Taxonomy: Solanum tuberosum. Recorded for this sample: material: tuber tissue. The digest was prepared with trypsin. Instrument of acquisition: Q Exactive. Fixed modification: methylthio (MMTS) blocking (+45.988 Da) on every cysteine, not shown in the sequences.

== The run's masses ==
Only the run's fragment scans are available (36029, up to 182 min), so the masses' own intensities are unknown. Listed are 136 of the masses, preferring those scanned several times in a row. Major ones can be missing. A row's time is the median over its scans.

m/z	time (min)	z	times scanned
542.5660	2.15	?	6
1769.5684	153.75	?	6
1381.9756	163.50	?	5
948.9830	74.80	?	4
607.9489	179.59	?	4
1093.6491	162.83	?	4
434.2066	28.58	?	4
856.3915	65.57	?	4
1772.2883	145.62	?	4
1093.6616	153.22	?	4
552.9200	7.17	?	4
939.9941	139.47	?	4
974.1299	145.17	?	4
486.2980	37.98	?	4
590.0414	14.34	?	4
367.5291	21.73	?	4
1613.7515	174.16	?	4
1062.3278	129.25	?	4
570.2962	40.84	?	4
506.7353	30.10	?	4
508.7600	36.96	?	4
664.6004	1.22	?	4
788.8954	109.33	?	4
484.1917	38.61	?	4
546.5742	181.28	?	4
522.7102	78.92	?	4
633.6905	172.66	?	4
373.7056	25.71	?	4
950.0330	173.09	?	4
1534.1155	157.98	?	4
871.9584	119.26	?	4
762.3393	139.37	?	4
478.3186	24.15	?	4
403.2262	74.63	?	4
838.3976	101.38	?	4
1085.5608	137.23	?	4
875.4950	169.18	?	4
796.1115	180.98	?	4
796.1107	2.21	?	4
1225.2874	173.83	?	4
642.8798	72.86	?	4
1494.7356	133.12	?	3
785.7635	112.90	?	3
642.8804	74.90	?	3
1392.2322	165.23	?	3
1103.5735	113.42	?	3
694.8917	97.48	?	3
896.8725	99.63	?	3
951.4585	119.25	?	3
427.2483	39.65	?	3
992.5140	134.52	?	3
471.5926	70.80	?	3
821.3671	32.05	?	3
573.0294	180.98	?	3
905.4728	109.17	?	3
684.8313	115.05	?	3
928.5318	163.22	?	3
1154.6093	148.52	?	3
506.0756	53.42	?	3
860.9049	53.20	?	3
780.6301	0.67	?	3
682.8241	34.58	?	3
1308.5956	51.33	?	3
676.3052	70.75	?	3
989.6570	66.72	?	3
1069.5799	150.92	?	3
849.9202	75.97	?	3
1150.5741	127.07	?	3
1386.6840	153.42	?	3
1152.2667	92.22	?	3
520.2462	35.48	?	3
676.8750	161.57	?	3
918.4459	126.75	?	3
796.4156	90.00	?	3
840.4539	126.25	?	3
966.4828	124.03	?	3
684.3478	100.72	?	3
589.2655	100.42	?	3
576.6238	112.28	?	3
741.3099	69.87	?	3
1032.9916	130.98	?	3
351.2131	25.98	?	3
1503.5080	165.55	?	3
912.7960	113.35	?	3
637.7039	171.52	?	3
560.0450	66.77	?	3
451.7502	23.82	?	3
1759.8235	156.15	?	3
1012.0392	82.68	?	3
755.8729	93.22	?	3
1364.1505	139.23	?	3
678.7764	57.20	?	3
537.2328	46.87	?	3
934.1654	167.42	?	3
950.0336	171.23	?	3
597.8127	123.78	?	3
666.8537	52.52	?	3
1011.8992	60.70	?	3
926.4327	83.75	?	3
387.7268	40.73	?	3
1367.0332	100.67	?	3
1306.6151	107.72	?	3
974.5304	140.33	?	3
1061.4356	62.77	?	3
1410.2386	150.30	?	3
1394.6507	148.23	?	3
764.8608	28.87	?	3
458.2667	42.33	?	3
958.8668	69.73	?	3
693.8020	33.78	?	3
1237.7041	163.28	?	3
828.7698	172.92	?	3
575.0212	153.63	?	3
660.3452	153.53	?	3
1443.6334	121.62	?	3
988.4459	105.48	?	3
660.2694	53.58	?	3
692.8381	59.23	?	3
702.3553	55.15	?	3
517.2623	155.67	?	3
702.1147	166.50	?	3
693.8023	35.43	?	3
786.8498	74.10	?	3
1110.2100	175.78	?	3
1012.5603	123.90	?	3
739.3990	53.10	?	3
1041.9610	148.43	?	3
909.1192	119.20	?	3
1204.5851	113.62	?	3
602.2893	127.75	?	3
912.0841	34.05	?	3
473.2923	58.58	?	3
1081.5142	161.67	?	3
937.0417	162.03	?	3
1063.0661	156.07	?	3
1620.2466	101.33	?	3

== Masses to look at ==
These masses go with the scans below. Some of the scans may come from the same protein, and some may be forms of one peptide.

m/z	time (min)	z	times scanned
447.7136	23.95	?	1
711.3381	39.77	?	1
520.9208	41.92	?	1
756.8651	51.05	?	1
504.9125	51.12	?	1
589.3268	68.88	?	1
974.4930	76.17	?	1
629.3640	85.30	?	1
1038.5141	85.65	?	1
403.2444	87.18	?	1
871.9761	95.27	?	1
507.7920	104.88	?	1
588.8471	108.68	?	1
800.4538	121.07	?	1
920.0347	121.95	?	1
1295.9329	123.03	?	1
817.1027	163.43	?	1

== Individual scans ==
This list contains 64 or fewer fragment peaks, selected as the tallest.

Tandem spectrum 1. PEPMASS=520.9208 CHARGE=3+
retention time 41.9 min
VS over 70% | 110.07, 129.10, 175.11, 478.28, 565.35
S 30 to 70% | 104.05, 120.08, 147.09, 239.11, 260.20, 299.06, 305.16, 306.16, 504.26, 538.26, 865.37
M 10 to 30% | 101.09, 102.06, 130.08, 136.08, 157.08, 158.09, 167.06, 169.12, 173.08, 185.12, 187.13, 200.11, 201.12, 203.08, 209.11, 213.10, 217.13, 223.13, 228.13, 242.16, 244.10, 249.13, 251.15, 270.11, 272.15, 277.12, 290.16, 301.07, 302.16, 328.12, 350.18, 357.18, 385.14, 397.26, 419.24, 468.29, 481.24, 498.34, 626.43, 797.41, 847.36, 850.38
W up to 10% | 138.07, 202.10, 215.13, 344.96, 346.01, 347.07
Potential peptides:
  HTLEGPDDMPAHIK - 99%
Interpreted peaks: 110.07 imm(H); 565.35 y5; 104.05 imm(M); 239.11 b2; 260.20 y2; 865.37 b8; 306.16 internal PAH; 538.26 b5; 481.24 b4; 419.24 internal PAHI; 102.06 imm(E); 397.26 y3; 385.14 internal GPDD; 468.29 y4; 847.36 b8-H2O; 270.11 internal GPD

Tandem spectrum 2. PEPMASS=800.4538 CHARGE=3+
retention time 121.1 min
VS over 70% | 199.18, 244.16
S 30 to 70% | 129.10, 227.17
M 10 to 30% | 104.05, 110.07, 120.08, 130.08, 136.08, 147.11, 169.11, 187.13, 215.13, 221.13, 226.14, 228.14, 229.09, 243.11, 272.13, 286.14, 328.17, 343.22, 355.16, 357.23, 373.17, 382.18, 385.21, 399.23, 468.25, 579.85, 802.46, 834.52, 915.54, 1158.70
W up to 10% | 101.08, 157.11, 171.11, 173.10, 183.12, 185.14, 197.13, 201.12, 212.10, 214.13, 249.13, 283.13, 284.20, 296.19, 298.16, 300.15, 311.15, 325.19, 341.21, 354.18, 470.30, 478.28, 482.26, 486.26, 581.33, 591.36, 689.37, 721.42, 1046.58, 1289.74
Potential peptides:
  LLGDVTIANGGVMPNIHNLLLPK - 90%
Interpreted peaks: 244.16 y2; 199.18 a2; 129.10 y1-H2O; 1158.70 y10; 147.11 y1; 399.23 b4; 272.13 internal GDV; 110.07 imm(H); 373.17 internal GDVT; 385.21 internal LGDV; 579.85 y10^2; 104.05 imm(M); 328.17 internal VMP; 834.52 y7; 689.37 internal PNIHNL; 1289.74 y11; 581.33 b6-H2O; 284.20 b3; 478.28 internal IHNL

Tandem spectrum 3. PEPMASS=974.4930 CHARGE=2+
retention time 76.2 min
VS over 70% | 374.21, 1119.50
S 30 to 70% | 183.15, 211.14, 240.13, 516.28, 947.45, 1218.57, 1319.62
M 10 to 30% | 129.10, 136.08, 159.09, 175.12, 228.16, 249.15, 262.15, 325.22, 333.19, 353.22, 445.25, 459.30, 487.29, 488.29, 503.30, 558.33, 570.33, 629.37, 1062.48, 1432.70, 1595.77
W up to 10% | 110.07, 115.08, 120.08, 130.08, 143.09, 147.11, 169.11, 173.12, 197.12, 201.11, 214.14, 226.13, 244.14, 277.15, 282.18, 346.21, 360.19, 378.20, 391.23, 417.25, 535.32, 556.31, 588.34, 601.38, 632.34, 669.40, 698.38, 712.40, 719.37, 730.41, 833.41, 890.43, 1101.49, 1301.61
Potential peptides:
  AAPIYITVGDGGNSEGLASR - 99%
Interpreted peaks: 1119.50 y12; 374.21 internal PIY; 183.15 internal PI-CO; 1319.62 y14; 947.45 y10; 211.14 internal PI; 240.13 b3; 1218.57 y13; 516.28 b5; 487.29 internal PIYI; 1432.70 y15; 503.30 y5; 353.22 b4; 1062.48 y11; 333.19 y3; 445.25 internal APIY; 136.08 imm(Y); 1595.77 y16; 629.37 b6; 175.12 y1; 488.29 a5; 262.15 y2; 588.34 internal PIYIT; 277.15 internal IY; 360.19 internal YIT-H2O; 890.43 y9; 719.37 y7; 282.18 internal API; 1101.49 y12-H2O; 378.20 internal YIT; 712.40 b7-H2O; 730.41 b7; 601.38 a6; 1301.61 y14-H2O; 632.34 y6; 833.41 y8

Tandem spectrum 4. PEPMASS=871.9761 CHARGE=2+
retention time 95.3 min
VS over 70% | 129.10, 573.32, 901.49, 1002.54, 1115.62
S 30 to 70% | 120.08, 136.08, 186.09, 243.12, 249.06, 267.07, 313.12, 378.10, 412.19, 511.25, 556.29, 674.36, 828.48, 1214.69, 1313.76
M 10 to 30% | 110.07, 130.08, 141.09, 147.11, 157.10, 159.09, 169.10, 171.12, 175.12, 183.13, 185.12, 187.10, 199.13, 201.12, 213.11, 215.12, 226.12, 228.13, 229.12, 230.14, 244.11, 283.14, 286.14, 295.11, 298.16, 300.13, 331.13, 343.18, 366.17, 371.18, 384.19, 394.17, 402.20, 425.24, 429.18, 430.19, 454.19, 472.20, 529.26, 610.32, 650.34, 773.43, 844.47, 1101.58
Potential peptides:
  EGGSVVVLTGAVTPPGFR - 99%
Interpreted peaks: 573.32 y5; 1002.54 y10; 901.49 y9; 1115.62 y11; 1214.69 y12; 412.19 b5-H2O; 511.25 b6-H2O; 674.36 y6; 120.08 imm(F); 1313.76 y13; 556.29 y5-NH3; 175.12 y1; 773.43 y7; 529.26 b6; 430.19 b5; 844.47 y8; 610.32 b7-H2O; 402.20 a5; 228.13 internal GAV; 331.13 b4

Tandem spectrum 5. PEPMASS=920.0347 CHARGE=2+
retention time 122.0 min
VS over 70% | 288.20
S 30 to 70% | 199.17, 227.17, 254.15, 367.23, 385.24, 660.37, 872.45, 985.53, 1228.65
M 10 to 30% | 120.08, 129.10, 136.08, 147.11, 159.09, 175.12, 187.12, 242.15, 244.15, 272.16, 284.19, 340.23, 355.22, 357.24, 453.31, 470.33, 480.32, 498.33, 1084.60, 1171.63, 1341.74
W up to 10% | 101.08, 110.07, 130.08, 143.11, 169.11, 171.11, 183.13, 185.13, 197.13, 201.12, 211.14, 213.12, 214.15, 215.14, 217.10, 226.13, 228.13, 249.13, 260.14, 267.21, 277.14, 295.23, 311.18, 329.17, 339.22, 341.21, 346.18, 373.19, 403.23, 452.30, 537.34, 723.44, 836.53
Potential peptides:
  IIGTLLGSVLPDGTVDIR - 99%
Interpreted peaks: 288.20 y2; 872.45 y8; 660.37 y6; 1228.65 y12; 385.24 b4; 367.23 b4-H2O; 254.15 internal IGT-H2O; 985.53 y9; 272.16 internal IGT; 480.32 b5-H2O; 498.33 b5; 175.12 y1; 1341.74 y13; 470.33 a5; 1084.60 y10; 1171.63 y11; 284.19 b3; 215.14 internal TL; 836.53 b9-H2O; 403.23 y3

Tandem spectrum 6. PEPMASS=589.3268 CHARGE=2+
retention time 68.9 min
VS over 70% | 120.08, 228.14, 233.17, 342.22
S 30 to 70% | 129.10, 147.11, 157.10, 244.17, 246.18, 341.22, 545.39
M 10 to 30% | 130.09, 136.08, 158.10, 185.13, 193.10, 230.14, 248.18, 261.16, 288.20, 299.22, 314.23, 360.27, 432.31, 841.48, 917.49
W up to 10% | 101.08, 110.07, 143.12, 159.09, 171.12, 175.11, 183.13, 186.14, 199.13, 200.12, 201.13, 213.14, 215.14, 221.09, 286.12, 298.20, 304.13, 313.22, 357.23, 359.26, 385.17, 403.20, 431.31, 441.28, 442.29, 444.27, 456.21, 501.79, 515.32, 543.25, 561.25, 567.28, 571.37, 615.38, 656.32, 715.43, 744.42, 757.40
Potential peptides:
  FISDTVASLPK - 99%
Interpreted peaks: 120.08 imm(F); 233.17 a2; 129.10 y1-H2O; 147.11 y1; 244.17 y2; 917.49 y9; 261.16 b2; 515.32 y5; 715.43 y7

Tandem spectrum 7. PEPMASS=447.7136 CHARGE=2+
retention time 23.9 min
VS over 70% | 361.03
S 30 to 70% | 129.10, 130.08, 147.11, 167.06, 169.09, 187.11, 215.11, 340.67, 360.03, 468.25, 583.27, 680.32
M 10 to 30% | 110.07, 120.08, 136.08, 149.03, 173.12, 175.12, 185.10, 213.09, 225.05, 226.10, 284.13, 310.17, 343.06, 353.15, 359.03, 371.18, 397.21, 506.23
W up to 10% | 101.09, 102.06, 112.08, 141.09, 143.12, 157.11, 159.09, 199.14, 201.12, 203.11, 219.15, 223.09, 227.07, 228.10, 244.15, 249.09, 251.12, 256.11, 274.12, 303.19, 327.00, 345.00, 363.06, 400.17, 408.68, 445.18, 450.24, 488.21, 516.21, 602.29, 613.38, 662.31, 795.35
Potential peptides:
  VDPDASYK - 99%
Interpreted peaks: 129.10 y1-H2O; 680.32 y6; 187.11 a2; 583.27 y5; 468.25 y4; 147.11 y1; 340.67 y6^2; 136.08 imm(Y); 310.17 y2; 397.21 y3; 795.35 y7; 450.24 y4-H2O; 662.31 y6-H2O

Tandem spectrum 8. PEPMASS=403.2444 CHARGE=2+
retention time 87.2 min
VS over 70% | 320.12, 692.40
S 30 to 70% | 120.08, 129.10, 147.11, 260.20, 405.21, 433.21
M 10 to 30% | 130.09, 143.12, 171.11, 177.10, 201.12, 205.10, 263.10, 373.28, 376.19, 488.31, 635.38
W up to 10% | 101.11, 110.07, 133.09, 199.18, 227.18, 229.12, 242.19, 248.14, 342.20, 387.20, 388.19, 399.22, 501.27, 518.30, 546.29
Potential peptides:
  IGFDILK - 99%
Interpreted peaks: 320.12 internal GFD; 692.40 y6; 260.20 y2; 433.21 b4; 147.11 y1; 120.08 imm(F); 405.21 a4; 129.10 y1-H2O; 130.09 y1-NH3; 205.10 internal GF; 373.28 y3; 171.11 b2; 635.38 y5; 177.10 internal GF-CO; 201.12 internal DI-CO; 143.12 a2; 488.31 y4; 263.10 internal FD; 376.19 internal FDI; 518.30 a5; 229.12 internal DI; 242.19 y2-H2O; 199.18 internal IL-CO; 546.29 b5; 227.18 internal IL; 342.20 internal DIL; 101.11 imm(K)

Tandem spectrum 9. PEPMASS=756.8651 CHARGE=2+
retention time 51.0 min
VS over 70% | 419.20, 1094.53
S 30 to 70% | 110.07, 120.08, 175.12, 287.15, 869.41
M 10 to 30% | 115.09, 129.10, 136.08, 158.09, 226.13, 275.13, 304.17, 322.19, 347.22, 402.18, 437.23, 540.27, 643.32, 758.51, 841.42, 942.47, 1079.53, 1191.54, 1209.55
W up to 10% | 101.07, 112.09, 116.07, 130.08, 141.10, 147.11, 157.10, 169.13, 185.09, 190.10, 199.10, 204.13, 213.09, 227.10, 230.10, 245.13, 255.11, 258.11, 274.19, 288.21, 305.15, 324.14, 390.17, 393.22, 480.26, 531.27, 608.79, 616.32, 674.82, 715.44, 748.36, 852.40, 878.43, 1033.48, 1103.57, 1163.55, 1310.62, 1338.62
Potential peptides:
  FRDPQPEYSAFR - 99%
Interpreted peaks: 419.20 b3; 1094.53 y9; 869.41 y7; 175.12 y1; 120.08 imm(F); 287.15 b2-NH3; 643.32 y5; 304.17 b2; 322.19 y2; 402.18 b3-NH3; 158.09 y1-NH3; 1209.55 y10; 136.08 imm(Y); 1191.54 b10; 1310.62 a11; 748.36 precursor-NH3^2; 185.09 internal DP-CO; 852.40 b7-H2O; 112.09 imm(R-NH3); 480.26 y4; 213.09 internal DP; 1338.62 b11; 1163.55 a10; 1033.48 b8; 390.17 internal PEY; 674.82 y11-NH3^2; 393.22 y3

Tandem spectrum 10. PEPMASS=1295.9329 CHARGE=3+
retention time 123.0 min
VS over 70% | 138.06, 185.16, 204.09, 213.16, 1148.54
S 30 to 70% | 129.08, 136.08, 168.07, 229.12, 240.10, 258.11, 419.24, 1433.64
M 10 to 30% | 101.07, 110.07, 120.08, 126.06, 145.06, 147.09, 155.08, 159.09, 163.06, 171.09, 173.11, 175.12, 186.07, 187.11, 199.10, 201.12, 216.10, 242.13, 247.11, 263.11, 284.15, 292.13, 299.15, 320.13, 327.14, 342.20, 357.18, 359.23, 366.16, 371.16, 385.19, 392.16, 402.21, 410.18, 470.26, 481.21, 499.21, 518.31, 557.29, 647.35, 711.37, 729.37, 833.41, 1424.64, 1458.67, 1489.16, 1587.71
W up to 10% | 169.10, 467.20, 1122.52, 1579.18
Potential peptides:
  LVEQSTAYQPWTWSAGNHEIEYFPSMGEEVPFR - 90%
Interpreted peaks: 1148.54 y10; 213.16 b2; 1433.64 y24^2; 419.24 y3; 136.08 imm(Y); 342.20 b3; 518.31 y4; 120.08 imm(F); 175.12 y1; 101.07 imm(Q); 833.41 y7; 470.26 b4; 1489.16 y25-NH3^2; 1458.67 y12; 159.09 imm(W); 110.07 imm(H); 216.10 internal SAG; 385.19 internal PWT; 711.37 b7-H2O; 647.35 y5; 557.29 b5; 1587.71 y13; 402.21 y3-NH3; 1424.64 y24-H2O^2; 729.37 b7; 1579.18 y26^2

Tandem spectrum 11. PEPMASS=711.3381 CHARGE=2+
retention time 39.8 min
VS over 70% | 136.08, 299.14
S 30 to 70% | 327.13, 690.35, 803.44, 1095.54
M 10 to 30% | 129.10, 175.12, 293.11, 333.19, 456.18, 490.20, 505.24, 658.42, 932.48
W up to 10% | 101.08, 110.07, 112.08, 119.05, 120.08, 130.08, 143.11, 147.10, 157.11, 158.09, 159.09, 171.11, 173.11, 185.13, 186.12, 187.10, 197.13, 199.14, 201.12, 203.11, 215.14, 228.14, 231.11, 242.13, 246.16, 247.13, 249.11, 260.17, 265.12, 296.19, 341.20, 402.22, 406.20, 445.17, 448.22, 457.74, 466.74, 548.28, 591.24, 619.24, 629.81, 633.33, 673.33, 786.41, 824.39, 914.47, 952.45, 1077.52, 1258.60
Potential peptides:
  YYYEIGKGDSAR - 99%
Interpreted peaks: 136.08 imm(Y); 299.14 a2; 690.35 y7; 327.13 b2; 803.44 y8; 1095.54 y10; 333.19 y3; 932.48 y9; 293.11 internal YE; 505.24 y5; 175.12 y1; 490.20 b3; 456.18 internal YYE; 633.33 y6; 265.12 internal YE-CO; 548.28 y10^2; 619.24 b4; 629.81 y11^2; 914.47 y9-H2O; 406.20 internal YEI; 171.11 internal IG; 673.33 y7-NH3; 591.24 a4; 402.22 y8^2; 158.09 y1-NH3; 448.22 y4; 1258.60 y11; 157.11 y1-H2O; 457.74 y9-H2O^2; 466.74 y9^2; 786.41 y8-NH3; 1077.52 y10-H2O

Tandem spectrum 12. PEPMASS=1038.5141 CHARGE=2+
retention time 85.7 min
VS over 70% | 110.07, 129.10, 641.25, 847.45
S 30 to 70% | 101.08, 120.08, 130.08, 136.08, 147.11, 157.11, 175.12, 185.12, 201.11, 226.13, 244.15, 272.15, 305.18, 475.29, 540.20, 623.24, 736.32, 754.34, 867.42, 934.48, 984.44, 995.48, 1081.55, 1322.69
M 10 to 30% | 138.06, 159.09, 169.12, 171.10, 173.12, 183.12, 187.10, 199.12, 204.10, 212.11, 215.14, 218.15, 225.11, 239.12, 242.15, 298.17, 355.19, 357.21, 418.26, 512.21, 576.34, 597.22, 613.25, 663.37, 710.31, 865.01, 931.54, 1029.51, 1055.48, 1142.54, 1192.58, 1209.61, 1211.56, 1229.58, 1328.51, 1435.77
Potential peptides:
  (ac)-ASSDHTILQFSPSSTGISAK - 99%
Interpreted peaks: 110.07 imm(H); 641.25 b6; 129.10 y1-H2O; 847.45 y9; 305.18 y3; 540.20 b5; 147.11 y1; 736.32 b7-H2O; 754.34 b7; 623.24 b6-H2O; 867.42 b8; 934.48 y10; 995.48 b9; 1081.55 y11; 120.08 imm(F); 1322.69 y13; 475.29 y5; 218.15 y2; 1209.61 y12; 1029.51 precursor-H2O^2; 512.21 a5; 1142.54 b10; 1229.58 b11; 1192.58 y12-NH3; 576.34 y6; 663.37 y7; 239.12 internal HT; 215.14 internal TI; 1435.77 y14; 1211.56 b11-H2O

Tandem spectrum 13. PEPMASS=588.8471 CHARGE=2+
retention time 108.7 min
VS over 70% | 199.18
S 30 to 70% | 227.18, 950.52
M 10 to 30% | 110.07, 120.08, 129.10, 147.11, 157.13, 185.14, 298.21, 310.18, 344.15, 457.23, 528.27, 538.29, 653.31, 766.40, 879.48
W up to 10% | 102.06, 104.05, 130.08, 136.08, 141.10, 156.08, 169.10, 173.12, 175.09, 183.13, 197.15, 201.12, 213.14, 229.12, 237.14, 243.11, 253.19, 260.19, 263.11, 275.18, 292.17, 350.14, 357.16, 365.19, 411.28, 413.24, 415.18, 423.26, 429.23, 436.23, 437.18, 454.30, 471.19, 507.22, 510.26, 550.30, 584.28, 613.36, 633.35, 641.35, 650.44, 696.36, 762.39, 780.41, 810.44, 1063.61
Potential peptides:
  LLALIDDIYK - 99%
Interpreted peaks: 199.18 a2; 227.18 b2; 950.52 y8; 298.21 b3; 310.18 y2; 344.15 internal IDD; 766.40 y6; 147.11 y1; 879.48 y7; 653.31 y5; 457.23 internal LIDD; 538.29 y4; 423.26 y3; 136.08 imm(Y); 201.12 internal ID-CO; 229.12 internal ID; 1063.61 y9; 292.17 y2-H2O; 413.24 internal ALID

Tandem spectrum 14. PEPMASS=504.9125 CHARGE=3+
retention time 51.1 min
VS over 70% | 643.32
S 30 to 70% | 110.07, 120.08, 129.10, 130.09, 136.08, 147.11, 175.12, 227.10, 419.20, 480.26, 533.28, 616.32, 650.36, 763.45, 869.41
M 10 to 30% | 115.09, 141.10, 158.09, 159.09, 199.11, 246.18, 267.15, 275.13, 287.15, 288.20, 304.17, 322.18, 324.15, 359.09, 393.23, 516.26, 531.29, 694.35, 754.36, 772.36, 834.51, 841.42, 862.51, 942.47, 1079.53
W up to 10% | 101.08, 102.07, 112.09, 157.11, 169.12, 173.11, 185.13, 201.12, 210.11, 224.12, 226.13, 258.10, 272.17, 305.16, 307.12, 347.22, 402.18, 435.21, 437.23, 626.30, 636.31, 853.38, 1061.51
The same neutral mass as scan 9, at another charge and at about the same time. Shared peaks include scan 9's b3, y1, y3, y4, y5 and y7.
Potential peptides:
  FRDPQPEYSAFR - 99%
Interpreted peaks: 643.32 y5; 869.41 y7; 419.20 b3; 136.08 imm(Y); 120.08 imm(F); 480.26 y4; 175.12 y1; 772.36 y6; 287.15 b2-NH3; 516.26 b4; 754.36 y6-H2O; 393.23 y3; 158.09 y1-NH3; 435.21 y7^2; 853.38 b7-NH3; 402.18 b3-NH3; 157.11 y1-H2O; 210.11 b3^2; 112.09 imm(R-NH3)

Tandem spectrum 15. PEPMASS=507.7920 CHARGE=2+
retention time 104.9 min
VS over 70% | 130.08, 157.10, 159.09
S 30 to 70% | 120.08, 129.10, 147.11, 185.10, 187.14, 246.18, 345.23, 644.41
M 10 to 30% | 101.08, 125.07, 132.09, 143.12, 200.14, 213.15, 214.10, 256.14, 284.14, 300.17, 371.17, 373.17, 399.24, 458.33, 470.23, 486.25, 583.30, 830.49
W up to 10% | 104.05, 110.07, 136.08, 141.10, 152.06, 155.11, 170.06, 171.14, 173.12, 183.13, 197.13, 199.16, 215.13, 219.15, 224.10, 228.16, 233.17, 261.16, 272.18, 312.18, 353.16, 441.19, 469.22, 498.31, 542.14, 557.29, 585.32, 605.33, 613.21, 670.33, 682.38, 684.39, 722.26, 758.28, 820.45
Potential peptides:
  SPWWLVVK - 99%
Interpreted peaks: 157.10 a2; 159.09 imm(W); 147.11 y1; 129.10 y1-H2O; 246.18 y2; 644.41 y5; 830.49 y6; 486.25 internal WWL; 458.33 y4; 399.24 internal WLV; 583.30 internal PWWL; 371.17 b3; 585.32 internal WWLV; 682.38 internal PWWLV; 353.16 b3-H2O; 498.31 internal WLVV; 670.33 b5

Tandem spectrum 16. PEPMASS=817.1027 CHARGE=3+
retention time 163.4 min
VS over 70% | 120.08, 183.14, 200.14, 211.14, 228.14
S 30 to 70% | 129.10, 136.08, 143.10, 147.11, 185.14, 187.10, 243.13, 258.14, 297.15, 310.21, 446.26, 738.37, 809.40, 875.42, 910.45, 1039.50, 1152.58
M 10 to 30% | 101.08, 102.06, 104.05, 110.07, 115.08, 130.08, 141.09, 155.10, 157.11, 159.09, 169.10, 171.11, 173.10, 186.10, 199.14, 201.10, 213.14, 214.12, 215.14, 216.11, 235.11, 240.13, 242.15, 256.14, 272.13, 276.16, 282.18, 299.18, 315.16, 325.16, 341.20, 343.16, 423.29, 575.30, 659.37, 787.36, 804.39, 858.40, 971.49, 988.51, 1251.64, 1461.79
Potential peptides:
  NLSFAEAAALPLVIETAYEGLEK - 99%
Interpreted peaks: 200.14 a2; 228.14 b2; 120.08 imm(F); 310.21 internal PLV; 446.26 y4; 910.45 y8; 738.37 y6; 1039.50 y9; 147.11 y1; 297.15 b3-H2O; 136.08 imm(Y); 1152.58 y10; 243.13 internal IE; 809.40 y7; 875.42 b9; 171.11 internal GL; 575.30 y5; 988.51 b10; 102.06 imm(E); 858.40 b9-NH3; 1461.79 y13; 276.16 y2; 282.18 internal ALP; 804.39 b8; 235.11 internal SF; 971.49 b10-NH3; 214.12 internal AAA; 1251.64 y11; 787.36 b8-NH3; 343.16 internal AEAA

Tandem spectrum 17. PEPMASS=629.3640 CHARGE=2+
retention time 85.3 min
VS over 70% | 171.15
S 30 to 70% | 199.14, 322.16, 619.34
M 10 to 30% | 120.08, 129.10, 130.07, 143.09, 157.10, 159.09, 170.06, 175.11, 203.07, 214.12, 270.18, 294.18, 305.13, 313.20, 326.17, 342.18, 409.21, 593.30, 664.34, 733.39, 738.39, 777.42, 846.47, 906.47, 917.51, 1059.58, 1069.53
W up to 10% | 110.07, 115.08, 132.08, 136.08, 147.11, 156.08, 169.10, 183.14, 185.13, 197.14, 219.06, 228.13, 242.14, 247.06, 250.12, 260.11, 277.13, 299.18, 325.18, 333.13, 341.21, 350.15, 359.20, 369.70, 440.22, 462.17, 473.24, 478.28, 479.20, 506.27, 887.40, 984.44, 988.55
Potential peptides:
  VVAAALNPIDFK - 99%
Interpreted peaks: 199.14 b2; 619.34 y5; 270.18 b3; 1059.58 y10; 326.17 internal PID; 733.39 y6; 294.18 y2; 120.08 imm(F); 409.21 y3; 917.51 y8; 846.47 y7; 988.55 y9; 147.11 y1; 325.18 internal LNP; 473.24 internal PIDF
Likely also present: WYEIASFPSR [z=2] - 350.15 b2; 359.20 y3; 506.27 y4; 593.30 y5; 664.34 y6; 777.42 y7; 906.47 y8; 1069.53 y9

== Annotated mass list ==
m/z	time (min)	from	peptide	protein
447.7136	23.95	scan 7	VDPDASYK	Purple acid phosphatase (A0ABQ7U829)
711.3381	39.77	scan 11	YYYEIGKGDSAR	Purple acid phosphatase (A0ABQ7U829)
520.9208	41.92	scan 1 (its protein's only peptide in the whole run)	HTLEGPDDMPAHIK	Uncharacterized protein (A0ABQ7VW47) (rests on one peptide)
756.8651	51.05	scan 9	FRDPQPEYSAFR	Purple acid phosphatase (A0ABQ7U829)
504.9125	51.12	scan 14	FRDPQPEYSAFR	Purple acid phosphatase (A0ABQ7U829)
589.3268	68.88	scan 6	FISDTVASLPK	Eukaryotic translation initiation factor 3f, eif3f (M1CNR2)
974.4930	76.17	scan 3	AAPIYITVGDGGNSEGLASR	Purple acid phosphatase (A0ABQ7U829)
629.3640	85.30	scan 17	VVAAALNPIDFK	Enoyl reductase (ER) domain-containing protein (A0ABQ7USM8)
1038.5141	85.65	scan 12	(ac)-ASSDHTILQFSPSSTGISAK	a variant or close relative of Eukaryotic translation initiation factor 3f, eif3f (M1CNR2)
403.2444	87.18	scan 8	IGFDILK	Eukaryotic translation initiation factor 3f, eif3f (M1CNR2)
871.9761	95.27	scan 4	EGGSVVVLTGAVTPPGFR	Enoyl reductase (ER) domain-containing protein (A0ABQ7USM8)
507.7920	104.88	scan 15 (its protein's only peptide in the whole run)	SPWWLVVK	N-acyl-aliphatic-L-amino acid amidohydrolase (A0ABQ7WSN1) (rests on one peptide)
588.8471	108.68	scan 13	LLALIDDIYK	Eukaryotic translation initiation factor 3f, eif3f (M1CNR2)
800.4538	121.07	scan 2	LLGDVTIANGGVMPNIHNLLLPK	Histone H2A (A0ABQ7WDP1)
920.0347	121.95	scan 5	IIGTLLGSVLPDGTVDIR	Eukaryotic translation initiation factor 3f, eif3f (M1CNR2)
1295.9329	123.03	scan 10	LVEQSTAYQPWTWSAGNHEIEYFPSMGEEVPFR	Purple acid phosphatase (A0ABQ7U829)
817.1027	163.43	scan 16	NLSFAEAAALPLVIETAYEGLEK	Enoyl reductase (ER) domain-containing protein (A0ABQ7USM8)

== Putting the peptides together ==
- Scans 3, 7, 9, 10, 11 and 14: 5 peptides of Purple acid phosphatase (KY290_030732, A0ABQ7U829). These scans cover residues 127-138, 148-155, 210-242 and 377-408 of its 477 residues.
- Scans 4, 16 and 17: 3 peptides of Enoyl reductase (ER) domain-containing protein (KY290_024417, A0ABQ7USM8). These scans cover residues 114-125, 201-223 and 312-329 of its 388 residues.
- Scans 5, 6, 8, 12 and 13: 5 peptides of Eukaryotic translation initiation factor 3f, eif3f (M1CNR2) or of its close relatives.